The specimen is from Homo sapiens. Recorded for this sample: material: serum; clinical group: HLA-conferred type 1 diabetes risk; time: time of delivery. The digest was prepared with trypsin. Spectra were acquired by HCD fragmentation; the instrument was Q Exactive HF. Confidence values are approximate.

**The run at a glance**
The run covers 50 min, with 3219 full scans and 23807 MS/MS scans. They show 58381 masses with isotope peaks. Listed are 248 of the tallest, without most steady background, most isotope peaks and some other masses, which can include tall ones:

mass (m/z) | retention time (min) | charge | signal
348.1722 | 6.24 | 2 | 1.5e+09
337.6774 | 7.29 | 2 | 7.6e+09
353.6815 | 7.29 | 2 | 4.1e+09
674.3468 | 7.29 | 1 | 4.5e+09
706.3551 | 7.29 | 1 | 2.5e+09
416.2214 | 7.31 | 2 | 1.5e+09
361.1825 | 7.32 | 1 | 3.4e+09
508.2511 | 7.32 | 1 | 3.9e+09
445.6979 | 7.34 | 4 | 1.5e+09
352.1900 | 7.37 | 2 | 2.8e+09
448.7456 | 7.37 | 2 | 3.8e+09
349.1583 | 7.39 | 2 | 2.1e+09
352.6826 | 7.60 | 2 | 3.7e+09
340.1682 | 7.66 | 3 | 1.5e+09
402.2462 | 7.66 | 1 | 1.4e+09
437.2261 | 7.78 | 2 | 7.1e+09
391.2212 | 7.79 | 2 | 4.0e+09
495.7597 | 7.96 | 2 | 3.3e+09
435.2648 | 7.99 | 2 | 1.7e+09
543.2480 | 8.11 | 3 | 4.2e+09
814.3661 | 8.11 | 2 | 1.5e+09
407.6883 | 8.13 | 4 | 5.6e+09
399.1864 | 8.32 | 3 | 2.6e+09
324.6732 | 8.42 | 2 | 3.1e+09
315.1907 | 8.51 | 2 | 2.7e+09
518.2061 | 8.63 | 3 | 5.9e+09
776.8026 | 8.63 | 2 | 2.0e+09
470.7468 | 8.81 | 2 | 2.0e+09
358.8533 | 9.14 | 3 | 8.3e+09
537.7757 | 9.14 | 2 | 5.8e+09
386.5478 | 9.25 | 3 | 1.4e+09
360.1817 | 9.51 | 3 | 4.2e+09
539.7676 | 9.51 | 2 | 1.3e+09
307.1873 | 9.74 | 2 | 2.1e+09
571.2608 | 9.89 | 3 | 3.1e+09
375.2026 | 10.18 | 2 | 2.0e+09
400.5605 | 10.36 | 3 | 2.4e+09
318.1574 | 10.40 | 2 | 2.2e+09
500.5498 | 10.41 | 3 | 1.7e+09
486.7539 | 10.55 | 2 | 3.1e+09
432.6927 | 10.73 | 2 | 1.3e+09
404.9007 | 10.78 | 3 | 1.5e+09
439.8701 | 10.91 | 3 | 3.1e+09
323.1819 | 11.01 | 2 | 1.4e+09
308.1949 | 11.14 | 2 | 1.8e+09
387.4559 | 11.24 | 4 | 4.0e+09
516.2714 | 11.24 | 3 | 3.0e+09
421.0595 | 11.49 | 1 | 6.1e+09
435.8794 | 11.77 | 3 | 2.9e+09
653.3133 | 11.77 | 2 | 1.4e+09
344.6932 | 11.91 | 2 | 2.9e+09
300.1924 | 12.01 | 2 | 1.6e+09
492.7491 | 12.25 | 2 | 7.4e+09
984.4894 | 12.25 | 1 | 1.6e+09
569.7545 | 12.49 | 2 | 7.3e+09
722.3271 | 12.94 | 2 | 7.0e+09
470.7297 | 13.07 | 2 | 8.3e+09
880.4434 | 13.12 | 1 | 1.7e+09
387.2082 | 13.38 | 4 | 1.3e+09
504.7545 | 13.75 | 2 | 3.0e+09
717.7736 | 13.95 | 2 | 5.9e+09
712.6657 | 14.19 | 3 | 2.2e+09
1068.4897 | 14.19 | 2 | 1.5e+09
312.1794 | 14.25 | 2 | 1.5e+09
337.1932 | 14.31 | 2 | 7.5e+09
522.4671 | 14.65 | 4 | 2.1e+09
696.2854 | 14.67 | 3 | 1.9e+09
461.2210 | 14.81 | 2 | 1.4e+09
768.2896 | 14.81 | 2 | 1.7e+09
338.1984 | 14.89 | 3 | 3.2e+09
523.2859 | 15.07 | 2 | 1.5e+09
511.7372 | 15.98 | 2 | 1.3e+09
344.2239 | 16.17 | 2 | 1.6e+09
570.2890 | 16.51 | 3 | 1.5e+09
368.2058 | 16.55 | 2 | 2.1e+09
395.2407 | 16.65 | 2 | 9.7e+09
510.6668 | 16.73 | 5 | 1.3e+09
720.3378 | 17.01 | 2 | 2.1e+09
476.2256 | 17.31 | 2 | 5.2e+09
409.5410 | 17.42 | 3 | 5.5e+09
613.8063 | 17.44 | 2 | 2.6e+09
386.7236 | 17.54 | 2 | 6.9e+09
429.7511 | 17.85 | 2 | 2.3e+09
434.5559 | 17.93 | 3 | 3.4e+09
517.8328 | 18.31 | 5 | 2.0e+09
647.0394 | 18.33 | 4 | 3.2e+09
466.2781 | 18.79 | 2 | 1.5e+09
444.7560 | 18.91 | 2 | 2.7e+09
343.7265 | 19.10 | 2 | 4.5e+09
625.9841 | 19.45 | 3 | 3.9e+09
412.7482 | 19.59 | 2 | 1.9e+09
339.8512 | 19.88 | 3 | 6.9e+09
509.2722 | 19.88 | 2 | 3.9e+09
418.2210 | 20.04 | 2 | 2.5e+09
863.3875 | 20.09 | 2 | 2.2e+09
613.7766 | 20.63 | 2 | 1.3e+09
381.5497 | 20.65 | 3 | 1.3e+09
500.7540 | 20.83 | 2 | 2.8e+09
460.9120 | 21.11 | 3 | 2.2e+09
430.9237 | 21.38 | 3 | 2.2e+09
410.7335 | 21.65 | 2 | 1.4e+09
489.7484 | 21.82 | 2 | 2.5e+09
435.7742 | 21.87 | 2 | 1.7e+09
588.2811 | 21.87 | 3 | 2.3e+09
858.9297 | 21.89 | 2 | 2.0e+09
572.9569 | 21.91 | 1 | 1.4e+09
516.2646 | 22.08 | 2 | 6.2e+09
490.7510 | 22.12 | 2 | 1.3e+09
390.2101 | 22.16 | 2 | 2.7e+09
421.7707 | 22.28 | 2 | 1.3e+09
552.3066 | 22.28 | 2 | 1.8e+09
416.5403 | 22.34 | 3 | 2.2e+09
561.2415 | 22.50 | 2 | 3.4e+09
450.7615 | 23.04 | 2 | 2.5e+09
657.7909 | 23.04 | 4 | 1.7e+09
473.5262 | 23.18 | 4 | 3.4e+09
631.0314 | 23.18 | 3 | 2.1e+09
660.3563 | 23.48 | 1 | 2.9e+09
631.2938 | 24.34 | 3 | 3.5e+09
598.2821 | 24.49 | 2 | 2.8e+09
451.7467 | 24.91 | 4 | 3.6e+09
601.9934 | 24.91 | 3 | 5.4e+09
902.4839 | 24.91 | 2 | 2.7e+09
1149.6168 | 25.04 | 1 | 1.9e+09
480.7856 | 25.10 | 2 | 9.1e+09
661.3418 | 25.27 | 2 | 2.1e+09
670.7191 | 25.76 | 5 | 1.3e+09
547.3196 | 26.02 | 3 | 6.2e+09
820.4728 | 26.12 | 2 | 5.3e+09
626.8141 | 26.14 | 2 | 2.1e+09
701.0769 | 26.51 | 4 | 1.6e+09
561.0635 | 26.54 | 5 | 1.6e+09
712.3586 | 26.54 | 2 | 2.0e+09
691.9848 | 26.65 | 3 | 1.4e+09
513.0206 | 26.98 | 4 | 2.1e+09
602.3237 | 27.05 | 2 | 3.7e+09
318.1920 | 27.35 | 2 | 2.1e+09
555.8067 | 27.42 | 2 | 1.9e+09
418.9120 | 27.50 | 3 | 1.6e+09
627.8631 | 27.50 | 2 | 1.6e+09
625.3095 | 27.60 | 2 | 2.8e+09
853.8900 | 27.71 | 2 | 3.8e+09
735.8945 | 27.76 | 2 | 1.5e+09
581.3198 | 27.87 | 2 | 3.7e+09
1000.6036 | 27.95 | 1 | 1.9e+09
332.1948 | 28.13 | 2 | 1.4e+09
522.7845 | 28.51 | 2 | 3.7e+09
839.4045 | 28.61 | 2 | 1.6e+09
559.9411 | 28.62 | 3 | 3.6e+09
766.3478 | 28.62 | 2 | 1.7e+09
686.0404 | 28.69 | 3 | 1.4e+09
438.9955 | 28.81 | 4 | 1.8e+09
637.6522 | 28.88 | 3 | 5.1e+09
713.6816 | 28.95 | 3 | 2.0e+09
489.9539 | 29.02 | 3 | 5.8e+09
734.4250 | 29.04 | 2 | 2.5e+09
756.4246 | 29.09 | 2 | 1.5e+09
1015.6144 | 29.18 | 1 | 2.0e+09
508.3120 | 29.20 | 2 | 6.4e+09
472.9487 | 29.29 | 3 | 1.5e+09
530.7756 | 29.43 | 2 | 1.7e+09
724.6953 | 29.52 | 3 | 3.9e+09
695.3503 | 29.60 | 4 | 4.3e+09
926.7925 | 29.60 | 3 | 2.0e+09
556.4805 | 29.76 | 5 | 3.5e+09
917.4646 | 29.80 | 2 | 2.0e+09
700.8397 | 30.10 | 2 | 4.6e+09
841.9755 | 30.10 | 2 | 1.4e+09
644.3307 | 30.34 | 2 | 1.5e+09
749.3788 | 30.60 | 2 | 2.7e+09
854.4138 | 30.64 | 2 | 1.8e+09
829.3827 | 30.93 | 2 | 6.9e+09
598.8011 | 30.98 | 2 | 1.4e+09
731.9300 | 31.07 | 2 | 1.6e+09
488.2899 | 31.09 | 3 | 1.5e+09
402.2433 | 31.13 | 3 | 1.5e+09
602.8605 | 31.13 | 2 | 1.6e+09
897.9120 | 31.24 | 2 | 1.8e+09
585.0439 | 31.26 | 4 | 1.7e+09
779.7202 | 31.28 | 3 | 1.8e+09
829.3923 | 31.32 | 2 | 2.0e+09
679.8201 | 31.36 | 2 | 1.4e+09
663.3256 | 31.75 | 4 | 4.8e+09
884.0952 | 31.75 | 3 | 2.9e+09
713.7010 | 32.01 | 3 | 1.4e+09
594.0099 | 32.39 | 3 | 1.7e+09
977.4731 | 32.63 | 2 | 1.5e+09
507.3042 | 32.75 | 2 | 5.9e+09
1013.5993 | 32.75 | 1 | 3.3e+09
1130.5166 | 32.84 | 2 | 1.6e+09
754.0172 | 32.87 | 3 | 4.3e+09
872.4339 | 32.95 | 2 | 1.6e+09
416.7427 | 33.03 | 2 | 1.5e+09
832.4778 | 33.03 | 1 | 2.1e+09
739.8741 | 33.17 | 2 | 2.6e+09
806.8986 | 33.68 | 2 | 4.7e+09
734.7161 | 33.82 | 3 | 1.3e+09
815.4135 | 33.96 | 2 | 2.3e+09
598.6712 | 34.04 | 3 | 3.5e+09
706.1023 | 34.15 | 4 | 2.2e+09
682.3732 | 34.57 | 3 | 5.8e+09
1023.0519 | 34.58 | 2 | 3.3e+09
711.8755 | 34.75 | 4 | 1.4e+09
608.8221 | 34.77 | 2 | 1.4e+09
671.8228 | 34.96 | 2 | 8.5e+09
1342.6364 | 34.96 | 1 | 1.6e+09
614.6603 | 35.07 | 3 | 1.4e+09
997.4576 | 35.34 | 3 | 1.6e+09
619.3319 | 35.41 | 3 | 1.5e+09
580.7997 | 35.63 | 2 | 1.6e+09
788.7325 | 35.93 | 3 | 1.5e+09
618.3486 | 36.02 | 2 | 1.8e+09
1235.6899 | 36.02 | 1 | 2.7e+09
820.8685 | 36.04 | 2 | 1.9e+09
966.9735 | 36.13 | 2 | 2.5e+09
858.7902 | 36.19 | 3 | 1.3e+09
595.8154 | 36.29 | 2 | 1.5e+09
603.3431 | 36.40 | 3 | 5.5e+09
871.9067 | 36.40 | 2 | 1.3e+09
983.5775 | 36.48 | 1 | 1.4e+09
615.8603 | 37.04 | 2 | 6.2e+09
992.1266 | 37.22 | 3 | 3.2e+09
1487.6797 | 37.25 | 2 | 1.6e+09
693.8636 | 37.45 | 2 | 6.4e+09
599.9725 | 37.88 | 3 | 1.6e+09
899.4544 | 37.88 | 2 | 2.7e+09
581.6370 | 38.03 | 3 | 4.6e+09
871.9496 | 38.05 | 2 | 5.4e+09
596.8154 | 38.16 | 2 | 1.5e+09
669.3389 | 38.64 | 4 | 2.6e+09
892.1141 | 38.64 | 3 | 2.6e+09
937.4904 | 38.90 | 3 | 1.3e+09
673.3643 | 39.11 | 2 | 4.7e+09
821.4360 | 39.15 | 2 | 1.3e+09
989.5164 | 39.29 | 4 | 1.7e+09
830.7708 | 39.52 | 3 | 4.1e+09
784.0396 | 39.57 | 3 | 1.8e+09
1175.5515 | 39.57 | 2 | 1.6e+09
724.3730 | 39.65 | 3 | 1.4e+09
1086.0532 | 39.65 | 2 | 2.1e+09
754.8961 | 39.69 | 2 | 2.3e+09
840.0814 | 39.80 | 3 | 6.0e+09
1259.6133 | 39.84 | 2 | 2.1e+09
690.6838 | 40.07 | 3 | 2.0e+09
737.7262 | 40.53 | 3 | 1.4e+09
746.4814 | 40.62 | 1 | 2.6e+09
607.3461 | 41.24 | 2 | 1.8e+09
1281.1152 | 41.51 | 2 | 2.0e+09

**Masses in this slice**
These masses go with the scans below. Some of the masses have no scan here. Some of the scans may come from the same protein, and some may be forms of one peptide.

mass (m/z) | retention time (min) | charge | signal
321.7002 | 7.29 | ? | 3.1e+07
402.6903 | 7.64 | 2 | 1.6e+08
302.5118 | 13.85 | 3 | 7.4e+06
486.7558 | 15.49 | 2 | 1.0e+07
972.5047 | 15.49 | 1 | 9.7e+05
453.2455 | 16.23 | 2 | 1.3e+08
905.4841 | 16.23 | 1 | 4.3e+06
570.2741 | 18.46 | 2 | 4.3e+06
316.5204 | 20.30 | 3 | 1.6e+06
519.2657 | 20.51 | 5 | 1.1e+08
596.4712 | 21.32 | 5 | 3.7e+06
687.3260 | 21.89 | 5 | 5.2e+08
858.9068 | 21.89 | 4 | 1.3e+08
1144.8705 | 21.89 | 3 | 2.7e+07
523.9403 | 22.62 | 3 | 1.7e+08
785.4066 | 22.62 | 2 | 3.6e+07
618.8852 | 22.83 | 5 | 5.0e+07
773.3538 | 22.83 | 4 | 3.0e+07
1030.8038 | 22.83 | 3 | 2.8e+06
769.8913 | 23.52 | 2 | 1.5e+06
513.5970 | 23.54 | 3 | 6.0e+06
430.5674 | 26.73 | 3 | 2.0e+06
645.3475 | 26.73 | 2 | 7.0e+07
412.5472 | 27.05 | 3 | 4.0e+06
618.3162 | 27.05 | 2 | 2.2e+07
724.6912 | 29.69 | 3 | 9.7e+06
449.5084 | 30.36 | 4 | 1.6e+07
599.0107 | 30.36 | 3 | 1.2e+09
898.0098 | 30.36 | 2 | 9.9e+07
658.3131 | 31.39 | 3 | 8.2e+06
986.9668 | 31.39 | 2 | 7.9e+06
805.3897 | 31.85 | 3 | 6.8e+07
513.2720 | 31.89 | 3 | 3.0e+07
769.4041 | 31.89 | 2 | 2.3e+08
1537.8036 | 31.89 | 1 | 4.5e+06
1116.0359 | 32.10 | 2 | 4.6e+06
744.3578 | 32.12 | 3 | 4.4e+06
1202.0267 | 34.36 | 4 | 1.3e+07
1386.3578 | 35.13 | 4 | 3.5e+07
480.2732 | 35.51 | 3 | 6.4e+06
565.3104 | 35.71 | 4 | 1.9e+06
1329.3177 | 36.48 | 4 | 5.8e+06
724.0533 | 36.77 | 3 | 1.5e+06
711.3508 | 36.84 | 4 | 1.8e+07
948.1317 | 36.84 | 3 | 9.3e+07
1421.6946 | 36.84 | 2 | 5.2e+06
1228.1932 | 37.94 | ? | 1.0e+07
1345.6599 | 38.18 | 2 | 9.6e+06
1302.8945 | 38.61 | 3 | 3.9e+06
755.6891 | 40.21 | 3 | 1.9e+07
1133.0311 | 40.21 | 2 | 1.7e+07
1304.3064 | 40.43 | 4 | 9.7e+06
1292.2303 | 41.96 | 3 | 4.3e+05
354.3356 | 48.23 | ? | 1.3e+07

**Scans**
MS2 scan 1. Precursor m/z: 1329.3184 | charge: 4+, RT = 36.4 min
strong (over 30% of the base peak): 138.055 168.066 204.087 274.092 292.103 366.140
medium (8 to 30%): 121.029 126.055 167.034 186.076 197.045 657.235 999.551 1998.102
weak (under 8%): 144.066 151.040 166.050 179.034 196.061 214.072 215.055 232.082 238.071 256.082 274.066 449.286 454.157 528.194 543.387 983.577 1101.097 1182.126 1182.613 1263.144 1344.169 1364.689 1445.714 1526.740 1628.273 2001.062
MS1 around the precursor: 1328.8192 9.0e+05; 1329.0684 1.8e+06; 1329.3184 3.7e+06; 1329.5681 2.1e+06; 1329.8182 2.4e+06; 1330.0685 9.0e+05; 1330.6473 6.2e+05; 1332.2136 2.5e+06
Potential peptides: no peptide assigned

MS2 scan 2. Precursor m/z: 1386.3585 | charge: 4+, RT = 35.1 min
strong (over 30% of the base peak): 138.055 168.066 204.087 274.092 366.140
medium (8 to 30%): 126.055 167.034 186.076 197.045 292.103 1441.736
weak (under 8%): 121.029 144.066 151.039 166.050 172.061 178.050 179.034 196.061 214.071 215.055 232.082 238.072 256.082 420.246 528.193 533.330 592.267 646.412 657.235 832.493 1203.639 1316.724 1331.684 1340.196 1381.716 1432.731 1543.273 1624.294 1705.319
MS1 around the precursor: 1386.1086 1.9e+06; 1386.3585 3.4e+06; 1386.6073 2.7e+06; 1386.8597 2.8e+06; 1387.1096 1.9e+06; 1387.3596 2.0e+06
Potential peptides:
1. MVSHHN(+2861.00)LTTGATLINEQWLLTTAK as its M+2 isotope 0.90
Marked peaks: 420.246 y4+, 533.330 y5+, 646.412 y6+, 832.493 y7+, 1203.639 y10+, 1316.724 y11+, 592.267 b5+, 138.055 HexNAc fragment oxonium, 144.066 HexNAc fragment oxonium, 168.066 HexNAc-2H2O oxonium, 186.076 HexNAc-H2O oxonium, 204.087 HexNAc oxonium, 274.092 NeuAc-H2O oxonium, 292.103 NeuAc oxonium, 366.140 HexHexNAc oxonium, 528.193 Hex2HexNAc oxonium, 657.235 HexHexNAcNeuAc oxonium, 1340.196 Y0++, 1441.736 Y1++, 1543.273 Y2++, 1624.294 Y3++

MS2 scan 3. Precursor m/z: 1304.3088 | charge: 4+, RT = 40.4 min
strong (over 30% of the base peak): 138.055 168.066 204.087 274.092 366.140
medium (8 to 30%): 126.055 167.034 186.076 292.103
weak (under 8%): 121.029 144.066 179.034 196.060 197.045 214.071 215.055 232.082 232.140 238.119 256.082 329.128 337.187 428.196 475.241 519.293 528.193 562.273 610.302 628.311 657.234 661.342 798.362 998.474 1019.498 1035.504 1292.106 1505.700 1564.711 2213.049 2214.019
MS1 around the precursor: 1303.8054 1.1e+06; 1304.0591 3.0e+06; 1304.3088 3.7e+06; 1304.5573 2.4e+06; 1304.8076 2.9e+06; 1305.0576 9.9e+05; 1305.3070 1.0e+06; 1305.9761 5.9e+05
Potential peptides: unknown

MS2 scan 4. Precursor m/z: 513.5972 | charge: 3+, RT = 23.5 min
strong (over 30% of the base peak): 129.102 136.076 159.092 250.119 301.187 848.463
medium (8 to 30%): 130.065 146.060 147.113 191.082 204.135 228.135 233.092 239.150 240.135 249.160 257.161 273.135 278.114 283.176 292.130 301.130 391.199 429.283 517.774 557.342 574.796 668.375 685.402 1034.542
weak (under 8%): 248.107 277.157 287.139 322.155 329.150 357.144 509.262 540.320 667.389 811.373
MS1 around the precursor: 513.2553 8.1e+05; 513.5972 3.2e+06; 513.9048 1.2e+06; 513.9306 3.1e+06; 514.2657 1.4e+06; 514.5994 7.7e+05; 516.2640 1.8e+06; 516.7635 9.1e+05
Potential peptides:
1. NYLNWYQQKPGK 0.99
Marked peaks: 147.113 y1+, 204.135 y2+, 301.187 y3+, 429.283 y4+, 557.342 y5+, 685.402 y6+, 848.463 y7+, 1034.542 y8+, 517.774 y8++, 574.796 y9++, 278.114 b2+, 391.199 b3+, 129.102 y1-H2O+, 283.176 y3-H2O+, 540.320 y5-NH3+, 668.375 y6-NH3+, 509.262 y8-NH3++, 250.119 a2+, 228.135 int LN, 249.160 int YL-CO, 257.161 int QK, 273.135 int NW-CO, 277.157 int YL, 292.130 int YQ, 301.130 int NW, 136.076 Y immonium, 159.092 W immonium

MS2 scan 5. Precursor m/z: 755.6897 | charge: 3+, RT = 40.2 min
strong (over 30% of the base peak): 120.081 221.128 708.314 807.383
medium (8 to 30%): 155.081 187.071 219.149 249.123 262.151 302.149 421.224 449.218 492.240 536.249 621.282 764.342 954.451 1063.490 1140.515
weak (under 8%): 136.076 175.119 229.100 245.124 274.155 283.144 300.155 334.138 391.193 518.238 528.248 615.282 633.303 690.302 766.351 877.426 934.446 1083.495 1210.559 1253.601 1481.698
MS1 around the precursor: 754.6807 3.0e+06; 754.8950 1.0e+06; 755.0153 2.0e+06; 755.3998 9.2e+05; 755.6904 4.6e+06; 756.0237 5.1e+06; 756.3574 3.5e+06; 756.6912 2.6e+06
Potential peptides:
1. TFPGFFSPMLGEFVSETESR 0.99
Marked peaks: 175.119 y1+, 262.151 y2+, 391.193 y3+, 492.240 y4+, 621.282 y5+, 708.314 y6+, 807.383 y7+, 954.451 y8+, 1083.495 y9+, 1140.515 y10+, 1253.601 y11+, 1481.698 y13+, 249.123 b2+, 245.124 y2-NH3+, 690.302 y6-H2O+, 766.351 b7-H2O+, 221.128 a2+, 155.081 int PG, 187.071 int GE, 229.100 int PM, 300.155 int LGE, 302.149 int FPG, 334.138 int GEF, 449.218 int FPGF, 528.248 int PMLGE, 536.249 int PGFFS, 633.303 int PGFFSP, 120.081 F immonium

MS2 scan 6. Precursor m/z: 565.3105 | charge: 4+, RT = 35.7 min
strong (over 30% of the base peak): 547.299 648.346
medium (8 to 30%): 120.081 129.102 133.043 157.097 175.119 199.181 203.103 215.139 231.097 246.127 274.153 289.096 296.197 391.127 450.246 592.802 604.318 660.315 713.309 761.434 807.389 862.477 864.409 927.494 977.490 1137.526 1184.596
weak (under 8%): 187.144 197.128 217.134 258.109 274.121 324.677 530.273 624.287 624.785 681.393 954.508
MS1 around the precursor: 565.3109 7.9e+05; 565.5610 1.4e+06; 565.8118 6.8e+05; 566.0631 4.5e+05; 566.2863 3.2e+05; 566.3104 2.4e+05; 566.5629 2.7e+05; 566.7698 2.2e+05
Potential peptides:
1. TEC(+57.02)IKPVVQEVLTITPFQR 0.99
Marked peaks: 175.119 y1+, 450.246 y3+, 547.299 y4+, 274.153 y4++, 648.346 y5+, 324.677 y5++, 761.434 y6+, 862.477 y7+, 231.097 b2+, 391.127 b3+, 927.494 b8+, 1184.596 b10+, 592.802 b10++, 530.273 y4-NH3+, 203.103 a2+, 187.144 int LT-CO, 197.128 int PV, 215.139 int LT, 246.127 int C(+57.02)I-CO, 258.109 int QE, 274.121 int C(+57.02)I, 296.197 int PVV, 120.081 F immonium, 133.043 C(cam) immonium

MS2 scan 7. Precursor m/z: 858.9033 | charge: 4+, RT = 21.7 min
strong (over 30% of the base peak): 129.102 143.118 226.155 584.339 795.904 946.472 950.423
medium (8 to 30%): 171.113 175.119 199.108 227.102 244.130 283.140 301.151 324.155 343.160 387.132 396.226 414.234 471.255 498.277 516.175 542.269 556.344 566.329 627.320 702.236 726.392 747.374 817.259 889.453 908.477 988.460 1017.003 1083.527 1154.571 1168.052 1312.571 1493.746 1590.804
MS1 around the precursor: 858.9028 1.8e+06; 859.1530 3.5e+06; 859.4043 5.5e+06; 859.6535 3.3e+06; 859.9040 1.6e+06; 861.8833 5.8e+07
Potential peptides:
1. AVGDKLPEC(+57.02)EADDGC(+57.02)PKPPEIAHGYVEHSVR 0.99
Marked peaks: 175.119 y1+, 498.277 y4+, 627.320 y5+, 726.392 y6+, 889.453 y7+, 946.472 y8+, 1083.527 y9+, 542.269 y9++, 1154.571 y10+, 1493.746 y13+, 747.374 y13++, 1590.804 y14+, 795.904 y14++, 908.477 y16++, 1017.003 y18++, 950.423 y25+++, 171.113 b2+, 343.160 b4+, 471.255 b5+, 584.339 b6+, 566.329 b6-H2O+, 143.118 a2+, 556.344 a6+, 199.108 int PE-CO, 226.155 int PK, 227.102 int PE, 244.130 int DK, 301.151 int GDK, 324.155 int PPE, 387.132 int PEC(+57.02), 414.234 int GDKL, 516.175 int PEC(+57.02)E, 702.236 int PEC(+57.02)EAD

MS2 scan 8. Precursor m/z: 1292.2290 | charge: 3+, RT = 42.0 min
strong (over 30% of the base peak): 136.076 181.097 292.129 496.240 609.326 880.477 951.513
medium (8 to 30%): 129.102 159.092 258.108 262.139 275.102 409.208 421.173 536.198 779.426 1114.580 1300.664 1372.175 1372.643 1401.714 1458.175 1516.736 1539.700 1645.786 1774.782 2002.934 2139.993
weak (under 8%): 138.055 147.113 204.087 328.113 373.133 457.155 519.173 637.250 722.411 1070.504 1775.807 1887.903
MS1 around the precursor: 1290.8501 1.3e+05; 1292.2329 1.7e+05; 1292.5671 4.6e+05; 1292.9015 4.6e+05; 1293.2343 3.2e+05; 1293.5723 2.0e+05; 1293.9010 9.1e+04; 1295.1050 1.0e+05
Potential peptides:
1. YQEDTC(+57.02)YGDAGSAFAVHDLEEDTWYATGILSFDK 0.99
Marked peaks: 147.113 y1+, 262.139 y2+, 409.208 y3+, 496.240 y4+, 609.326 y5+, 722.411 y6+, 779.426 y7+, 880.477 y8+, 951.513 y9+, 1114.580 y10+, 1300.664 y11+, 1401.714 y12+, 1516.736 y13+, 1645.786 y14+, 1887.903 y16+, 2002.934 y17+, 2139.993 y18+, 1070.504 y18++, 1458.175 y27++, 1539.700 y28++, 292.129 b2+, 421.173 b3+, 536.198 b4+, 637.250 b5+, 129.102 y1-H2O+, 275.102 b2-NH3+, 519.173 b4-NH3+, 258.108 int QE, 373.133 int QED, 136.076 Y immonium, 159.092 W immonium

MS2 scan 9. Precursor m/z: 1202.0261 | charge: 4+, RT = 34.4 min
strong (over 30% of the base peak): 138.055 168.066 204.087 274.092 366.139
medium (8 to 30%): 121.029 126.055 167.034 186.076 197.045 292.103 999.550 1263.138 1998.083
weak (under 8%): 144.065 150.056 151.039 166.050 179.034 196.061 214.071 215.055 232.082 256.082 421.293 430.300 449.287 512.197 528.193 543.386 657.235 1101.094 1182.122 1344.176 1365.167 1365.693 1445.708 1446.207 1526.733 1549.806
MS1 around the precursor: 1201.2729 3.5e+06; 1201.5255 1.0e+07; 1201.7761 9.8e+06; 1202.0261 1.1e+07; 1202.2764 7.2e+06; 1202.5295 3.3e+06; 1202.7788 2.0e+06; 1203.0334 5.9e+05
Potential peptides:
1. VVLHPNYSQVDIGLIK, glycosylated (about 3010 Da of glycan, composition uncertain) 0.90
Marked peaks: 430.300 y4+, 543.386 y5+, 449.287 b4+, 1365.693 b12+, 421.293 a4+, 138.055 HexNAc fragment oxonium, 144.065 HexNAc fragment oxonium, 168.066 HexNAc-2H2O oxonium, 186.076 HexNAc-H2O oxonium, 204.087 HexNAc oxonium, 366.139 HexHexNAc oxonium, 512.197 HexHexNAcFuc oxonium, 528.193 Hex2HexNAc oxonium, 999.550 Y1++, 1101.094 Y2++, 1182.122 Y3++, 1263.138 Y4++, 1344.176 Y5++, 1998.083 Y1+

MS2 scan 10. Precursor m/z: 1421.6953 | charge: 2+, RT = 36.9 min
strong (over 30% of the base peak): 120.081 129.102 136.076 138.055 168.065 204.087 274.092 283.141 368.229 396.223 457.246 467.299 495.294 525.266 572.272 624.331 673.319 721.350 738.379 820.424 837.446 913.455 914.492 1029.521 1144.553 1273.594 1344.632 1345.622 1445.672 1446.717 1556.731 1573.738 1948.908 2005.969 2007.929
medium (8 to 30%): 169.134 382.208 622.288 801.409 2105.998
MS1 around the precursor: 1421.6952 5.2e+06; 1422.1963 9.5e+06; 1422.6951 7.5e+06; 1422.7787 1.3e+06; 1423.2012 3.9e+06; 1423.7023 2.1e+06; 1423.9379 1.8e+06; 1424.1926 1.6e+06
Potential peptides:
1. VPANLENVGFEVQTAEDDLKTDFYK 0.99
Marked peaks: 457.246 y3+, 572.272 y4+, 673.319 y5+, 801.409 y6+, 914.492 y7+, 1029.521 y8+, 1144.553 y9+, 1273.594 y10+, 1344.632 y11+, 1445.672 y12+, 1573.738 y13+, 1948.908 y16+, 382.208 b4+, 495.294 b5+, 624.331 b6+, 738.379 b7+, 837.446 b8+, 129.102 y1-H2O+, 1556.731 y13-NH3+, 721.350 b7-NH3+, 820.424 b8-NH3+, 169.134 a2+, 467.299 a5+, 283.141 int PAN, 396.223 int PANL, 525.266 int PANLE, 120.081 F immonium, 136.076 Y immonium

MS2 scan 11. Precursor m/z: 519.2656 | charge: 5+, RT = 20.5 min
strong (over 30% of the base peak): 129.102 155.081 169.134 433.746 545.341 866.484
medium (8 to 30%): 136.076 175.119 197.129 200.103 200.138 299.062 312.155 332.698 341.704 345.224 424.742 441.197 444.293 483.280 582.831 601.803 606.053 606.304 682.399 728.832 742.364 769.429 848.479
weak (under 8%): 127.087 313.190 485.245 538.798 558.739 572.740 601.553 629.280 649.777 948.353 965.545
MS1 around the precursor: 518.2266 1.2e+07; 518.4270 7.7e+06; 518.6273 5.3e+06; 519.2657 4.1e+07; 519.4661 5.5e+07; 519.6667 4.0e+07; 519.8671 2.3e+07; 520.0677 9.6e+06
Potential peptides: none found

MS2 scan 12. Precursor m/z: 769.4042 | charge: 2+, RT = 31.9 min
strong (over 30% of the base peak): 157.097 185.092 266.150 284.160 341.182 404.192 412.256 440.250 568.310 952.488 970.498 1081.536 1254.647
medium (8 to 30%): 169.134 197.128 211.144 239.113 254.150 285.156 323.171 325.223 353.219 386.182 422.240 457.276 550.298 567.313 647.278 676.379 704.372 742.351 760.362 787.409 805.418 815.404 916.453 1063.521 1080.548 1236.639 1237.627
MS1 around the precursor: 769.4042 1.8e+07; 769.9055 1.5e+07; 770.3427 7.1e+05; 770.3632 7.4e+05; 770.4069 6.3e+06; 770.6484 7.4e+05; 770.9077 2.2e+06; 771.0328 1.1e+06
Potential peptides:
1. SPVGVQPILNEHTF 0.99
Marked peaks: 404.192 y3+, 647.278 y5+, 760.362 y6+, 970.498 y8+, 1254.647 y11+, 185.092 b2+, 284.160 b3+, 341.182 b4+, 440.250 b5+, 568.310 b6+, 386.182 y3-H2O+, 742.351 y6-H2O+, 952.488 y8-H2O+, 1080.548 y9-H2O+, 1081.536 y9-NH3+, 1236.639 y11-H2O+, 1237.627 y11-NH3+, 266.150 b3-H2O+, 323.171 b4-H2O+, 422.240 b5-H2O+, 550.298 b6-H2O+, 157.097 a2+, 412.256 a5+, 169.134 int PV-CO, 197.128 int PV, 211.144 int PI, 239.113 int HT, 254.150 int PVG, 285.156 int GVQ, 353.219 int PVGV, 567.313 int PILNE, 704.372 int PILNEH

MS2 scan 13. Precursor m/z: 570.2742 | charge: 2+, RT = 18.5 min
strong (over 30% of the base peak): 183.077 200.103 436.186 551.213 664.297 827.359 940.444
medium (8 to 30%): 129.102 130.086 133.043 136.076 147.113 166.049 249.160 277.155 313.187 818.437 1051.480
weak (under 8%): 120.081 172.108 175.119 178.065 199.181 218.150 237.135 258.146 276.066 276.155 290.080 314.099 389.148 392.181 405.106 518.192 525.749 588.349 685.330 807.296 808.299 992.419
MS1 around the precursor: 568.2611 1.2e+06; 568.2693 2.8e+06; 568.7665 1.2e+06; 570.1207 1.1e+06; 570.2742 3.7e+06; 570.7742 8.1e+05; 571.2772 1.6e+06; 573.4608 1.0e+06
Potential peptides:
1. AQLYIDC(+57.02)EK 0.99
Marked peaks: 147.113 y1+, 276.155 y2+, 436.186 y3+, 551.213 y4+, 664.297 y5+, 827.359 y6+, 940.444 y7+, 200.103 b2+, 313.187 b3+, 129.102 y1-H2O+, 130.086 y1-NH3+, 258.146 y2-H2O+, 1051.480 y8-NH3+, 525.749 y8-H2O++, 183.077 b2-NH3+, 172.108 a2+, 249.160 int LY-CO, 276.066 int DC(+57.02), 277.155 int LY, 290.080 int C(+57.02)E, 389.148 int IDC(+57.02), 392.181 int YID, 405.106 int DC(+57.02)E, 518.192 int IDC(+57.02)E, 133.043 C(cam) immonium, 136.076 Y immonium

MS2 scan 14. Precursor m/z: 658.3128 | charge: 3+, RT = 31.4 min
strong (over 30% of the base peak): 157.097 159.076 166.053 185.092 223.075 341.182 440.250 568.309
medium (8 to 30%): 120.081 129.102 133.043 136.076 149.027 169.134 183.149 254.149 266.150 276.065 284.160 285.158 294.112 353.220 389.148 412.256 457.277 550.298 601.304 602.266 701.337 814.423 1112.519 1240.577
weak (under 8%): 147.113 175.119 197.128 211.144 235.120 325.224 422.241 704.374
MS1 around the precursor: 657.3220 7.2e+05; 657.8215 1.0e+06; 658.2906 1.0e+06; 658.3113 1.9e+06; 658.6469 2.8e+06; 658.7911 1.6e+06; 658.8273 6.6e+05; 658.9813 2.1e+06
Relative to scan 12, the neutral mass is about 435.12 Da heavier. Shared peaks include scan 12's b2+, b3+, b4+, b5+ and b6+.
Potential peptides:
1. SPVGVQPILNEHTFC(+57.02)AGM(+15.99) 0.90
Marked peaks: 166.053 y1+, 223.075 y2+, 294.112 y3+, 185.092 b2+, 284.160 b3+, 341.182 b4+, 440.250 b5+, 568.309 b6+, 159.076 y2-CH4SO+, 266.150 b3-H2O+, 422.241 b5-H2O+, 550.298 b6-H2O+, 157.097 a2+, 412.256 a5+, 169.134 int PV-CO, 183.149 int PI-CO, 197.128 int PV, 211.144 int PI, 254.149 int PVG, 285.158 int GVQ, 353.220 int PVGV, 704.374 int PILNEH, 120.081 F immonium, 133.043 C(cam) immonium

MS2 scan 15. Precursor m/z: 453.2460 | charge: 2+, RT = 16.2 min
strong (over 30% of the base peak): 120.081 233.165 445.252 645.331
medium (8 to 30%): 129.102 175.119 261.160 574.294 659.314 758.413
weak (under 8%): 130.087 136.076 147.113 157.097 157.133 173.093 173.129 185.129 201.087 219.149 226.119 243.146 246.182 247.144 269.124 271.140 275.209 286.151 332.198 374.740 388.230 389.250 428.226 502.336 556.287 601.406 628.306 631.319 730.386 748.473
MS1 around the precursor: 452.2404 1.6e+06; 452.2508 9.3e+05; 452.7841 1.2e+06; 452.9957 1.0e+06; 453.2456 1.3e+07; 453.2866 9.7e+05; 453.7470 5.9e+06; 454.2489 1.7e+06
Potential peptides:
1. FLAEGGGVR 0.99
Marked peaks: 175.119 y1+, 388.230 y4+, 445.252 y5+, 574.294 y6+, 645.331 y7+, 758.413 y8+, 261.160 b2+, 332.198 b3+, 428.226 y5-NH3+, 556.287 y6-H2O+, 628.306 y7-NH3+, 243.146 b2-H2O+, 233.165 a2+, 129.102 int GV-CO, 157.097 int GV, 157.133 int LA-CO, 173.093 int AE-CO, 185.129 int LA, 201.087 int AE, 271.140 int GGGV, 120.081 F immonium

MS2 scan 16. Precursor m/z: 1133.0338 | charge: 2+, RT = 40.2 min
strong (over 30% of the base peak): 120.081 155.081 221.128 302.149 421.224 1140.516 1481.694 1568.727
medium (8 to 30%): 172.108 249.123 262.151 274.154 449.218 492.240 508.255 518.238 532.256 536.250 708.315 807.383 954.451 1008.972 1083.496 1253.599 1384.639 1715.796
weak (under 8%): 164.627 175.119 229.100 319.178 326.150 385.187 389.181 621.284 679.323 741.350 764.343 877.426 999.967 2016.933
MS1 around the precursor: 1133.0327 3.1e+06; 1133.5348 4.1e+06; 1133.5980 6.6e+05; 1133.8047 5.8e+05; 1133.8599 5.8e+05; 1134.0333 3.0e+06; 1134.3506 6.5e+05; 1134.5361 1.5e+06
Same neutral mass as scan 5, at another charge and at about the same time. The peaks in common include that scan's y5+, y6+, y7+, y8+, y9+, y10+, y11+ and y13+.
Potential peptides:
1. TFPGFFSPMLGEFVSETESR 0.99
Marked peaks: 175.119 y1+, 262.151 y2+, 492.240 y4+, 621.284 y5+, 708.315 y6+, 807.383 y7+, 954.451 y8+, 1083.496 y9+, 1140.516 y10+, 1253.599 y11+, 1384.639 y12+, 1481.694 y13+, 741.350 y13++, 1568.727 y14+, 1715.796 y15+, 2016.933 y18+, 1008.972 y18++, 249.123 b2+, 999.967 y18-H2O++, 385.187 b4-H2O+, 532.256 b5-H2O+, 679.323 b6-H2O+, 221.128 a2+, 155.081 int PG, 229.100 int PM, 302.149 int FPG, 449.218 int FPGF, 536.250 int PGFFS, 120.081 F immonium

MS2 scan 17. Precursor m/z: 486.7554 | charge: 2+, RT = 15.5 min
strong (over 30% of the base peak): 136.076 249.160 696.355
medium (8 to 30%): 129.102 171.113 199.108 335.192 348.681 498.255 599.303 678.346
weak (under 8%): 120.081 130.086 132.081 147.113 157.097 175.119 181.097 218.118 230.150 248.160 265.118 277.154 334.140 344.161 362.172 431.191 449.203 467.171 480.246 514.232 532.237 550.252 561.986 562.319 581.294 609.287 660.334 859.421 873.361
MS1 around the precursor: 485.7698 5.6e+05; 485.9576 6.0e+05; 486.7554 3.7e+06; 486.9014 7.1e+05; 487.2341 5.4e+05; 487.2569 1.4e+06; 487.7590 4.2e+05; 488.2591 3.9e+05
Potential peptides:
1. LYPTYSTK 0.99
Marked peaks: 147.113 y1+, 248.160 y2+, 335.192 y3+, 498.255 y4+, 599.303 y5+, 696.355 y6+, 348.681 y6++, 859.421 y7+, 277.154 b2+, 129.102 y1-H2O+, 130.086 y1-NH3+, 230.150 y2-H2O+, 480.246 y4-H2O+, 581.294 y5-H2O+, 678.346 y6-H2O+, 249.160 a2+, 171.113 int PT-CO, 181.097 int PT-H2O, 199.108 int PT, 265.118 int TY, 344.161 int YPT-H2O, 362.172 int YPT, 449.203 int PTYS, 550.252 int PTYST, 136.076 Y immonium

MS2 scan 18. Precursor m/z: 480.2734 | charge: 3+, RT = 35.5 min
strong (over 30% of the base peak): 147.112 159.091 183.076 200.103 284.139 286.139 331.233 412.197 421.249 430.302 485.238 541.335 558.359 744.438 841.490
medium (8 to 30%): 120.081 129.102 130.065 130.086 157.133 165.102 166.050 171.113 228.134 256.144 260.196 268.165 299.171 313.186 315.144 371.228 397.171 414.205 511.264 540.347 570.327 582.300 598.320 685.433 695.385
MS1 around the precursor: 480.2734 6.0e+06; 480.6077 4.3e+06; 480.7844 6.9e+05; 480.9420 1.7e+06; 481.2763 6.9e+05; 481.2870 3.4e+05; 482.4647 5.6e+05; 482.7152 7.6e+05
Potential peptides:
1. AQLGDLPWQVAIK 0.99
Marked peaks: 147.112 y1+, 260.196 y2+, 331.233 y3+, 430.302 y4+, 558.359 y5+, 744.438 y6+, 841.490 y7+, 421.249 y7++, 200.103 b2+, 313.186 b3+, 485.238 b5+, 598.320 b6+, 129.102 y1-H2O+, 130.086 y1-NH3+, 541.335 y5-NH3+, 183.076 b2-NH3+, 570.327 a6+, 171.113 int LG, 228.134 int QV, 256.144 int PW-CO, 284.139 int PW, 286.139 int LGD, 299.171 int QLG, 315.144 int WQ, 412.197 int PWQ, 511.264 int PWQV, 582.300 int PWQVA, 695.385 int PWQVAI, 159.091 W immonium

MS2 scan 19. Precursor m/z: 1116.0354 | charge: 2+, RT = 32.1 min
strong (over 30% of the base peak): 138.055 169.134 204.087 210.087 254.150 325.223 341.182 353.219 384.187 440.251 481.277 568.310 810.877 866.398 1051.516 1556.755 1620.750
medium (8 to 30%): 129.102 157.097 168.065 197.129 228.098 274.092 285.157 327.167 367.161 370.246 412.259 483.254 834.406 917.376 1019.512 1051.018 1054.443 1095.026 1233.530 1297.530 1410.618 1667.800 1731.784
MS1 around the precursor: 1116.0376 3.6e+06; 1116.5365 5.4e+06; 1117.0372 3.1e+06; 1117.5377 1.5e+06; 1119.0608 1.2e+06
Potential peptides:
1. (+43.01)-SPVGVQPILNEHTFC(+57.02)AGM(+15.99)SK 0.90
Marked peaks: 917.376 y8+, 1054.443 y9+, 1297.530 y11+, 1410.618 y12+, 1620.750 y14+, 810.877 y14++, 1051.018 y19++, 228.098 b2+, 327.167 b3+, 384.187 b4+, 483.254 b5+, 129.102 y1-H2O+, 1233.530 y11-CH4SO+, 1556.755 y14-CH4SO+, 1731.784 y15-NH3+, 866.398 y15-NH3++, 210.087 b2-H2O+, 254.150 int PVG, 285.157 int GVQ, 353.219 int PVGV, 481.277 int PVGVQ, 1051.516 y19++ isotope

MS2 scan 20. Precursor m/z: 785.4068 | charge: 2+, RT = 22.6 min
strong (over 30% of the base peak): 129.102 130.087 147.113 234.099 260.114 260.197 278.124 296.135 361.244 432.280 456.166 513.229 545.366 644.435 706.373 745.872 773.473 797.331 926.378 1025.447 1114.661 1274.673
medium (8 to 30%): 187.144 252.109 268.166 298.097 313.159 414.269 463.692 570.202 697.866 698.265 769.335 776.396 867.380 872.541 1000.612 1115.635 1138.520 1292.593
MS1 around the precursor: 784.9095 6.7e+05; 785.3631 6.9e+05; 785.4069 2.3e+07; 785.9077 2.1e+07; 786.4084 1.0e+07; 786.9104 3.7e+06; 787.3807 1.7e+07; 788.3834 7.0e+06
Potential peptides:
1. GTHC(+57.02)NQVEVIATLK 0.99
Marked peaks: 147.113 y1+, 260.197 y2+, 361.244 y3+, 432.280 y4+, 545.366 y5+, 644.435 y6+, 773.473 y7+, 872.541 y8+, 1000.612 y9+, 1114.661 y10+, 1274.673 y11+, 706.373 y12++, 296.135 b3+, 456.166 b4+, 570.202 b5+, 698.265 b6+, 797.331 b7+, 926.378 b8+, 463.692 b8++, 1025.447 b9+, 513.229 b9++, 1138.520 b10+, 129.102 y1-H2O+, 130.087 y1-NH3+, 414.269 y4-H2O+, 697.866 y12-NH3++, 278.124 b3-H2O+, 1292.593 b12-H2O+, 776.396 p-H2O++, 298.097 int HC(+57.02)

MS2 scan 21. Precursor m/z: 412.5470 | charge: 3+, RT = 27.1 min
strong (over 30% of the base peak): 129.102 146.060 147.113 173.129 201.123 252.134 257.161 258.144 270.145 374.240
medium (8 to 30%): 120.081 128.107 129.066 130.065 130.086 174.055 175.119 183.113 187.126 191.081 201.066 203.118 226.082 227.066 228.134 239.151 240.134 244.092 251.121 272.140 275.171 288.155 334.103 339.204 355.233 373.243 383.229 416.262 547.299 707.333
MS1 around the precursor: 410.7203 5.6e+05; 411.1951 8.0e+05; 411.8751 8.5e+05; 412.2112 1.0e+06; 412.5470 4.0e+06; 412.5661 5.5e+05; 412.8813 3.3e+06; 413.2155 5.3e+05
Potential peptides:
1. VTSIQDW(+31.99)VQK 0.90
Marked peaks: 147.113 y1+, 275.171 y2+, 374.240 y3+, 707.333 y5+, 201.123 b2+, 288.155 b3+, 129.102 y1-H2O+, 130.086 y1-NH3+, 257.161 y2-H2O+, 258.144 y2-NH3+, 183.113 b2-H2O+, 270.145 b3-H2O+, 383.229 b4-H2O+, 173.129 a2+, 228.134 int VQ, 244.092 int QD, 334.103 int DW(+31.99)

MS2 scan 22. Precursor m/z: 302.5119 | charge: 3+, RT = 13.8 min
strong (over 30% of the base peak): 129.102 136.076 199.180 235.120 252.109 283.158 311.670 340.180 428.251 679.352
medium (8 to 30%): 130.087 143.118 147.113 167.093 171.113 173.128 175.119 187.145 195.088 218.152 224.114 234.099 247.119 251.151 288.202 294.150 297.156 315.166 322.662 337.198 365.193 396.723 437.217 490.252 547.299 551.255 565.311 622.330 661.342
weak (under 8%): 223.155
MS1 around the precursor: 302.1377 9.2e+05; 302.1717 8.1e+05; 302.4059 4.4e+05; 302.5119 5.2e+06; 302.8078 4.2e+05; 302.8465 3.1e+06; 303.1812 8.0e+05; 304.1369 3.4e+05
Potential peptides:
1. ILGGHLD(-18.01)AK 0.90
Marked peaks: 147.113 y1+, 218.152 y2+, 315.166 y3+, 428.251 y4+, 565.311 y5+, 283.158 y5++, 622.330 y6+, 311.670 y6++, 679.352 y7+, 340.180 y7++, 396.723 y8++, 129.102 y1-H2O+, 130.087 y1-NH3+, 297.156 y3-H2O+, 547.299 y5-H2O+, 661.342 y7-H2O+, 199.180 a2+, 143.118 int LG-CO, 167.093 int GH-CO, 171.113 int LG, 195.088 int GH, 223.155 int HL-CO, 251.151 int HL, 252.109 int GGH, 365.193 int LGGH

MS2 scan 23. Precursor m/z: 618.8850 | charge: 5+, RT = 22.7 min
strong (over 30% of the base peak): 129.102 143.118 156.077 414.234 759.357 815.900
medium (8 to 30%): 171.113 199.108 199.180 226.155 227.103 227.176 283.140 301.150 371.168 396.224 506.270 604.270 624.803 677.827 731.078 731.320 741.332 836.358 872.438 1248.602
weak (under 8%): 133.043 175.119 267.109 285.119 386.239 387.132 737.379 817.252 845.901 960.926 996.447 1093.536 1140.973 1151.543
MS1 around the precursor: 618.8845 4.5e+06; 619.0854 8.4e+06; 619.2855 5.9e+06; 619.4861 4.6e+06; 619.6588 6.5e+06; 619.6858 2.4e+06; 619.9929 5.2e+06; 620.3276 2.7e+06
Compared with scan 7, the neutral mass is about 342.20 Da lighter. The peaks in common include that scan's b2+. Shifted by that mass, divided by the ion's charge: scan 7's y4+ to 156.077 (y1+ here), y5+ to 285.119 (y2+ here), y8+ to 604.270 (y5+ here), y9+ to 741.332 (y6+ here), y9++ to 371.168 (y6++ here).
Potential peptides:
1. AVGDKLPEC(+57.02)EADDGC(+57.02)PKPPEIAHGYVEH 0.90
Marked peaks: 156.077 y1+, 285.119 y2+, 604.270 y5+, 741.332 y6+, 371.168 y6++, 1151.543 y10+, 1248.602 y11+, 624.803 y11++, 737.379 y13++, 845.901 y15++, 960.926 y17++, 996.447 y18++, 1140.973 y20++, 836.358 y22+++, 171.113 b2+, 267.109 y2-H2O+, 143.118 a2+, 301.150 int GDK, 387.132 int PEC(+57.02), 414.234 int GDKL, 133.043 C(cam) immonium

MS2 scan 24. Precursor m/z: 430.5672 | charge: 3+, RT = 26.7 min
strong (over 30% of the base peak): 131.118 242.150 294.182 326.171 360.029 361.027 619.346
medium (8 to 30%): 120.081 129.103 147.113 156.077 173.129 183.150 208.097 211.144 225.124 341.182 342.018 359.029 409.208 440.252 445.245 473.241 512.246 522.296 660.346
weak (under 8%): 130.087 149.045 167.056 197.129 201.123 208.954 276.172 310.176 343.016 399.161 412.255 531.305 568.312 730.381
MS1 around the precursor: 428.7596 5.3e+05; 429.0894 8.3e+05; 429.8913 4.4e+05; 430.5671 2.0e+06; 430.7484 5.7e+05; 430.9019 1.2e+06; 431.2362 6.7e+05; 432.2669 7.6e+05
Compared with scan 12, the neutral mass is about 248.11 Da lighter. Recurring here: that scan's b4+, b5+ and b6+. Moved by the same mass: scan 12's y3+ to 156.077 (y1+ here), y5+ to 399.161 (y3+ here), y6+ to 512.246 (y4+ here).
Potential peptides:
1. SPVGVQPILNEH 0.85
Marked peaks: 156.077 y1+, 399.161 y3+, 512.246 y4+, 341.182 b4+, 440.252 b5+, 568.312 b6+, 412.255 a5+

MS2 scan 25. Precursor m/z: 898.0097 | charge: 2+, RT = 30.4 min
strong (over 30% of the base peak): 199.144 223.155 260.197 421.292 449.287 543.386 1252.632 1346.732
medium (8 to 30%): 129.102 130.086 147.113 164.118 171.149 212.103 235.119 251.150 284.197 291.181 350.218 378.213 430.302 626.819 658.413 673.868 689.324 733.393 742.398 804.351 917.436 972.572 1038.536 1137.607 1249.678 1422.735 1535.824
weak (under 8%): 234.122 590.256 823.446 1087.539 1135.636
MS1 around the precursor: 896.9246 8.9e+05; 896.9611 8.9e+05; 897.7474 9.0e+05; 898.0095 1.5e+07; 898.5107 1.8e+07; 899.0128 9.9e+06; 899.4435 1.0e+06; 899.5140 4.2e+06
Potential peptides:
1. VVLHPNYSQVDIGLIK 0.99
Marked peaks: 147.113 y1+, 260.197 y2+, 430.302 y4+, 543.386 y5+, 658.413 y6+, 972.572 y9+, 1135.636 y10+, 1249.678 y11+, 1346.732 y12+, 673.868 y12++, 742.398 y13++, 199.144 b2+, 449.287 b4+, 823.446 b7+, 1038.536 b9+, 1137.607 b10+, 1252.632 b11+, 626.819 b11++, 1422.735 b13+, 1535.824 b14+, 129.102 y1-H2O+, 130.086 y1-NH3+, 733.393 y13-H2O++, 171.149 a2+, 421.292 a4+, 212.103 int PN, 223.155 int LH-CO, 235.119 int HP, 251.150 int LH, 284.197 int IGL, 350.218 int VLH, 590.256 int PNYSQ, 689.324 int PNYSQV

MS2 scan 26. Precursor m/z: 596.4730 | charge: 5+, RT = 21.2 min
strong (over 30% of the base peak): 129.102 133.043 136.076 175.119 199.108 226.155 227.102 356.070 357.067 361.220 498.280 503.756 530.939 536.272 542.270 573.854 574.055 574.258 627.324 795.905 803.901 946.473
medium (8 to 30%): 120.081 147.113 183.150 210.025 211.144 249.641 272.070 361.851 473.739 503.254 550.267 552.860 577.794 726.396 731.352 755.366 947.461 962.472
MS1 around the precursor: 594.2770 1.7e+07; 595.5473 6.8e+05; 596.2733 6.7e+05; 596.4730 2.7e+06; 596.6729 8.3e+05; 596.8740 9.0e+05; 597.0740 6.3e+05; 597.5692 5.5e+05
Potential peptides:
1. LPEC(+57.02)EADDGC(+57.02)PKPP(+15.99)EIAHGYVEHSVR 0.20
2. LPEC(+57.02)EADDGC(+57.02)P(+15.99)KPPEIAHGYVEHSVR 0.05
3. LPEC(+57.02)EADDGC(+57.02)PKP(+15.99)PEIAHGYVEHSVR 0.05
Marked peaks under the best match: 175.119 y1+, 361.220 y3+, 498.280 y4+, 249.641 y4++, 627.324 y5+, 726.396 y6+, 946.473 y8+, 473.739 y8++, 542.270 y9++, 361.851 y9+++, 577.794 y10++, 755.366 y13++, 803.901 y14++, 536.272 y14+++, 573.854 y25^5, 211.144 b2+, 183.150 a2+, 199.108 int PE-CO, 226.155 int PK, 227.102 int PE, 133.043 C(cam) immonium, 136.076 Y immonium, 574.055 y25^5 isotope, 574.258 y25^5 2nd isotope

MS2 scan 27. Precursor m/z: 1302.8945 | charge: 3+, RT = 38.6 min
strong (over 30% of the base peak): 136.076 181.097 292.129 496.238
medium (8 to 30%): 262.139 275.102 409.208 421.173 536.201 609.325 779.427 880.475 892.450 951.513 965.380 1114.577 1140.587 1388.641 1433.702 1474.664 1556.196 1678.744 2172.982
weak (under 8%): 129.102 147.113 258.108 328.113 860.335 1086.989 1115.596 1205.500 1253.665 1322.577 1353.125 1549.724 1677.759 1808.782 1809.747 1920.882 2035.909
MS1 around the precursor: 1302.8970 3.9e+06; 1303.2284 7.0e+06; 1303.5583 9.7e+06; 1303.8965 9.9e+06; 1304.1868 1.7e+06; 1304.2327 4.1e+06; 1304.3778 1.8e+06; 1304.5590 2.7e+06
Potential peptides:
1. YQEDTC(+57.02)YGDAGSAFAVHDLEEDTW(+31.99)YATGILSFDK 0.40
Marked peaks: 147.113 y1+, 262.139 y2+, 409.208 y3+, 496.238 y4+, 609.325 y5+, 779.427 y7+, 880.475 y8+, 951.513 y9+, 1114.577 y10+, 1433.702 y12+, 1677.759 y14+, 292.129 b2+, 421.173 b3+, 536.201 b4+, 129.102 y1-H2O+, 275.102 b2-NH3+, 258.108 int QE, 136.076 Y immonium

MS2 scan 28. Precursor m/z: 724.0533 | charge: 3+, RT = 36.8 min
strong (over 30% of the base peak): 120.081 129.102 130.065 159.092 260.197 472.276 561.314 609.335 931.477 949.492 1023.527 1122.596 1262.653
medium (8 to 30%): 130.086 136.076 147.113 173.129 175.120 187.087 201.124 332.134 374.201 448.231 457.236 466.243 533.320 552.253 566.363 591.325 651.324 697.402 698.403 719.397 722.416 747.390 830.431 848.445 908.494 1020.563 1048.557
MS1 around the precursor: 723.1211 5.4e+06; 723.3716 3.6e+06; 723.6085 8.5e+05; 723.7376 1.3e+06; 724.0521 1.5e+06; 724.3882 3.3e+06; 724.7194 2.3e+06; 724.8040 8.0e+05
Potential peptides:
1. RYQIWTTVVDWIHPDLK 0.99
Marked peaks: 147.113 y1+, 260.197 y2+, 472.276 y4+, 609.335 y5+, 722.416 y6+, 908.494 y7+, 1023.527 y8+, 1122.596 y9+, 448.231 b3+, 561.314 b4+, 747.390 b5+, 374.201 b5++, 848.445 b6+, 949.492 b7+, 1048.557 b8+, 1262.653 b10+, 129.102 y1-H2O+, 130.086 y1-NH3+, 591.325 y5-H2O+, 830.431 b6-H2O+, 931.477 b7-H2O+, 466.243 b7-H2O++, 533.320 a4+, 719.397 a5+, 1020.563 a8+, 173.129 int TV-CO, 201.124 int TV, 552.253 int DWIH, 136.076 Y immonium, 159.092 W immonium

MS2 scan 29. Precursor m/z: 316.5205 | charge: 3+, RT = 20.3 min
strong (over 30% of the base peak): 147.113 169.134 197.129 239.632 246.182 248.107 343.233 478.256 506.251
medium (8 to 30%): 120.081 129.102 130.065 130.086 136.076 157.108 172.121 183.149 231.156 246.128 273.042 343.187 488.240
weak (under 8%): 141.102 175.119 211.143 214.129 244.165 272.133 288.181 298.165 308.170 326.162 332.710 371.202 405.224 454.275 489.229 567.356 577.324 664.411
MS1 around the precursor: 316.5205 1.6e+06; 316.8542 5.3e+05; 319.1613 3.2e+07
Potential peptides:
1. RWYVPVK 0.99
Marked peaks: 147.113 y1+, 246.182 y2+, 343.233 y3+, 172.121 y3++, 343.187 b2+, 506.251 b3+, 129.102 y1-H2O+, 130.086 y1-NH3+, 326.162 b2-NH3+, 488.240 b3-H2O+, 489.229 b3-NH3+, 478.256 a3+, 169.134 int VP-CO, 197.129 int VP, 136.076 Y immonium

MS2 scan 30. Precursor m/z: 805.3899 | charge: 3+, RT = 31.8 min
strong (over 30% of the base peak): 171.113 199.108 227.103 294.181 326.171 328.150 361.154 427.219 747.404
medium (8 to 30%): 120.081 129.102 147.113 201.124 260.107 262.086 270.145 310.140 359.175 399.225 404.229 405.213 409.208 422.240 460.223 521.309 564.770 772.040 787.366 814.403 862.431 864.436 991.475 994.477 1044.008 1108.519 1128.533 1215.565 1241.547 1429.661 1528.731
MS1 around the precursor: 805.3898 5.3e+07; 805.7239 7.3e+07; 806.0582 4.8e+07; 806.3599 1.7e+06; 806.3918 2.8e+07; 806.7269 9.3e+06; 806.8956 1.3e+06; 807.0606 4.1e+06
Potential peptides:
1. TPEVTC(+57.02)VVVDVSHEDPEVQFK 0.99
Marked peaks: 147.113 y1+, 294.181 y2+, 422.240 y3+, 521.309 y4+, 747.404 y6+, 862.431 y7+, 991.475 y8+, 1128.533 y9+, 564.770 y9++, 1215.565 y10+, 1429.661 y12+, 1528.731 y13+, 814.403 y14++, 994.477 y17++, 1044.008 y18++, 199.108 b2+, 328.150 b3+, 427.219 b4+, 787.366 b7+, 129.102 y1-H2O+, 404.229 y3-H2O+, 405.213 y3-NH3+, 310.140 b3-H2O+, 409.208 b4-H2O+, 171.113 a2+, 399.225 a4+, 201.124 int VT, 227.103 int PE, 260.107 int C(+57.02)V, 262.086 int TC(+57.02), 326.171 int PEV, 359.175 int C(+57.02)VV, 361.154 int VTC(+57.02), 460.223 int VTC(+57.02)V, 120.081 F immonium

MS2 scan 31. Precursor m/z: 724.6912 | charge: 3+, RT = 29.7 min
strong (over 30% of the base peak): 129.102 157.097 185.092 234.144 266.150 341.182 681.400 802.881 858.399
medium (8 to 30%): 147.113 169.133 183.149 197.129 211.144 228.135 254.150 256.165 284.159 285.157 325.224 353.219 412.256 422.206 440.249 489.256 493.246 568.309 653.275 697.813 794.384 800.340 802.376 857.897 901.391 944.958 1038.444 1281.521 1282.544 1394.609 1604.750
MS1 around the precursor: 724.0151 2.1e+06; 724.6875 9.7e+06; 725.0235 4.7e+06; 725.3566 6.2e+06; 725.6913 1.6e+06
Compared with scan 12, the neutral mass is about 634.26 Da heavier. Recurring here: that scan's b2+, b3+, b4+, b5+ and b6+. Moved by the same mass: scan 12's y3+ to 1038.444 (y9+ here), y5+ to 1281.521 (y11+ here), y6+ to 1394.609 (y12+ here), y8+ to 1604.750 (y14+ here).
Potential peptides:
1. SPVGVQPILNEHTFC(+57.02)AGMSK 0.99
Marked peaks: 147.113 y1+, 234.144 y2+, 422.206 y4+, 493.246 y5+, 653.275 y6+, 800.340 y7+, 901.391 y8+, 1038.444 y9+, 1281.521 y11+, 1394.609 y12+, 697.813 y12++, 1604.750 y14+, 802.881 y14++, 944.958 y17++, 185.092 b2+, 284.159 b3+, 341.182 b4+, 440.249 b5+, 568.309 b6+, 129.102 y1-H2O+, 857.897 y15-H2O++, 858.399 y15-NH3++, 266.150 b3-H2O+, 157.097 a2+, 256.165 a3+, 412.256 a5+, 169.133 int PV-CO, 183.149 int PI-CO, 197.129 int PV, 211.144 int PI, 228.135 int VQ, 254.150 int PVG, 285.157 int GVQ, 353.219 int PVGV

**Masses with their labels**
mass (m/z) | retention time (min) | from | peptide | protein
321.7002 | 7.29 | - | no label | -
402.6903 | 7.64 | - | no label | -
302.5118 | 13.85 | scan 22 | ILGGHLD(-18.01)AK | HP (or a close relative)
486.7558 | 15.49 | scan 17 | LYPTYSTK | GPLD1
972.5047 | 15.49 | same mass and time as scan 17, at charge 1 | LYPTYSTK | GPLD1
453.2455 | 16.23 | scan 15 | FLAEGGGVR | FGA
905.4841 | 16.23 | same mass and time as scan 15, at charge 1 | FLAEGGGVR | FGA
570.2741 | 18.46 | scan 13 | AQLYIDC(+57.02)EK | THBS1
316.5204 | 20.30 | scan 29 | RWYVPVK | GPLD1
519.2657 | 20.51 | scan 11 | no label | -
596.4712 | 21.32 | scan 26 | LPEC(+57.02)EADDGC(+57.02)PKPP(+15.99)EIAHGYVEHSVR (only a guess) | HP, if the peptide is right
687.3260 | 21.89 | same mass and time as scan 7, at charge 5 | AVGDKLPEC(+57.02)EADDGC(+57.02)PKPPEIAHGYVEHSVR | HP
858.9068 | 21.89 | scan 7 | AVGDKLPEC(+57.02)EADDGC(+57.02)PKPPEIAHGYVEHSVR | HP
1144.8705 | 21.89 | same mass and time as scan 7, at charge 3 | AVGDKLPEC(+57.02)EADDGC(+57.02)PKPPEIAHGYVEHSVR | HP
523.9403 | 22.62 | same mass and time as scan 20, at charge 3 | GTHC(+57.02)NQVEVIATLK | PPBP
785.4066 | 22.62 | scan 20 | GTHC(+57.02)NQVEVIATLK | PPBP
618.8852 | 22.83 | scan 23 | AVGDKLPEC(+57.02)EADDGC(+57.02)PKPPEIAHGYVEH | HP
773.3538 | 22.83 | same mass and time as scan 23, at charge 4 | AVGDKLPEC(+57.02)EADDGC(+57.02)PKPPEIAHGYVEH | HP
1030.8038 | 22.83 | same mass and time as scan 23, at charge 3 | AVGDKLPEC(+57.02)EADDGC(+57.02)PKPPEIAHGYVEH | HP
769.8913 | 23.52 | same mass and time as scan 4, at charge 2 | NYLNWYQQKPGK | IGKV1-33
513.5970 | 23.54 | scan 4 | NYLNWYQQKPGK | IGKV1-33
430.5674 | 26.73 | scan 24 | SPVGVQPILNEH | HP (or a close relative)
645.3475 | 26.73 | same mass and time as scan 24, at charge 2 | SPVGVQPILNEH | HP (or a close relative)
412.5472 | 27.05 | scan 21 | VTSIQDW(+31.99)VQK | HP
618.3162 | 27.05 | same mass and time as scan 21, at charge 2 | VTSIQDW(+31.99)VQK | HP
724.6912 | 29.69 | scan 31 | SPVGVQPILNEHTFC(+57.02)AGMSK | HP
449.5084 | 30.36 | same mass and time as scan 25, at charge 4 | VVLHPNYSQVDIGLIK | HP
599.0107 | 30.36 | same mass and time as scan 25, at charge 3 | VVLHPNYSQVDIGLIK | HP
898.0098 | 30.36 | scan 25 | VVLHPNYSQVDIGLIK | HP
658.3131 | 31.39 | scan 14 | SPVGVQPILNEHTFC(+57.02)AGM(+15.99) | HP
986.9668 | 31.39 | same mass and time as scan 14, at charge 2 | SPVGVQPILNEHTFC(+57.02)AGM(+15.99) | HP
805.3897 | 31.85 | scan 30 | TPEVTC(+57.02)VVVDVSHEDPEVQFK | IGHG3
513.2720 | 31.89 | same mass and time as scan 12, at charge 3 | SPVGVQPILNEHTF | HP (or a close relative)
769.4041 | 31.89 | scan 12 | SPVGVQPILNEHTF | HP (or a close relative)
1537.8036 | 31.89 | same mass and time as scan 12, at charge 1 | SPVGVQPILNEHTF | HP (or a close relative)
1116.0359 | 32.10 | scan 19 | (+43.01)-SPVGVQPILNEHTFC(+57.02)AGM(+15.99)SK | HP
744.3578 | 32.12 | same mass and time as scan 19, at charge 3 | (+43.01)-SPVGVQPILNEHTFC(+57.02)AGM(+15.99)SK | HP
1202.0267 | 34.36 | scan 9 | VVLHPNYSQVDIGLIK carrying about 3010 Da of N-glycan of unsettled composition | HP
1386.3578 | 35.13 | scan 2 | MVSHHN(+2861.00)LTTGATLINEQWLLTTAK as its M+2 isotope | HP (or a close relative)
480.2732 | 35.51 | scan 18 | AQLGDLPWQVAIK | CFI
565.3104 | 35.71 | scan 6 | TEC(+57.02)IKPVVQEVLTITPFQR | C6
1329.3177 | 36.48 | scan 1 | no label | -
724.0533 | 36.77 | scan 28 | RYQIWTTVVDWIHPDLK | CFI
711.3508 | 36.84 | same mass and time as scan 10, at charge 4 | VPANLENVGFEVQTAEDDLKTDFYK | C6
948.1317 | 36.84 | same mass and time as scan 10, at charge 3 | VPANLENVGFEVQTAEDDLKTDFYK | C6
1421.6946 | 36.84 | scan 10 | VPANLENVGFEVQTAEDDLKTDFYK | C6
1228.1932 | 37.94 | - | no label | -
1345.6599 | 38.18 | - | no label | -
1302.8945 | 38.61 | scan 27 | YQEDTC(+57.02)YGDAGSAFAVHDLEEDTW(+31.99)YATGILSFDK (only a guess) | HP, if the peptide is right
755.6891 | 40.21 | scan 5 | TFPGFFSPMLGEFVSETESR | FGA
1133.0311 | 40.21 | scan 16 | TFPGFFSPMLGEFVSETESR | FGA
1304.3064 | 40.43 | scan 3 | no label | -
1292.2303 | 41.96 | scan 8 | YQEDTC(+57.02)YGDAGSAFAVHDLEEDTWYATGILSFDK | HP
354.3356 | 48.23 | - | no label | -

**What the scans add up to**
- Scans 2, 7, 8, 9, 12, 14, 19, 21, 22, 23, 24, 25 and 31: 11 peptides of Haptoglobin (HP, P00738). These scans cover residues 78-108, 162-170, 179-202, 236-251, 326-379 and 392-401 of its 406 residues. 4 of the peptides could also come from a close relative. Scans 26 and 27 may belong here too.
- Scans 5, 15 and 16: 2 peptides of Fibrinogen alpha chain (FGA, P02671). These scans cover residues 27-35 and 528-547 of its 866 residues.
- Scans 6 and 10: 2 peptides of Complement component C6 (C6, P13671). These scans cover residues 232-256 and 702-720 of its 934 residues.
- Scans 17 and 29: 2 peptides of Phosphatidylinositol-glycan-specific phospholipase D (GPLD1, P80108). These scans cover residues 181-187 and 228-235 of its 840 residues.
- Scans 18 and 28: 2 peptides of Complement factor I (CFI, P05156). These scans cover residues 346-358 and 389-405 of its 583 residues.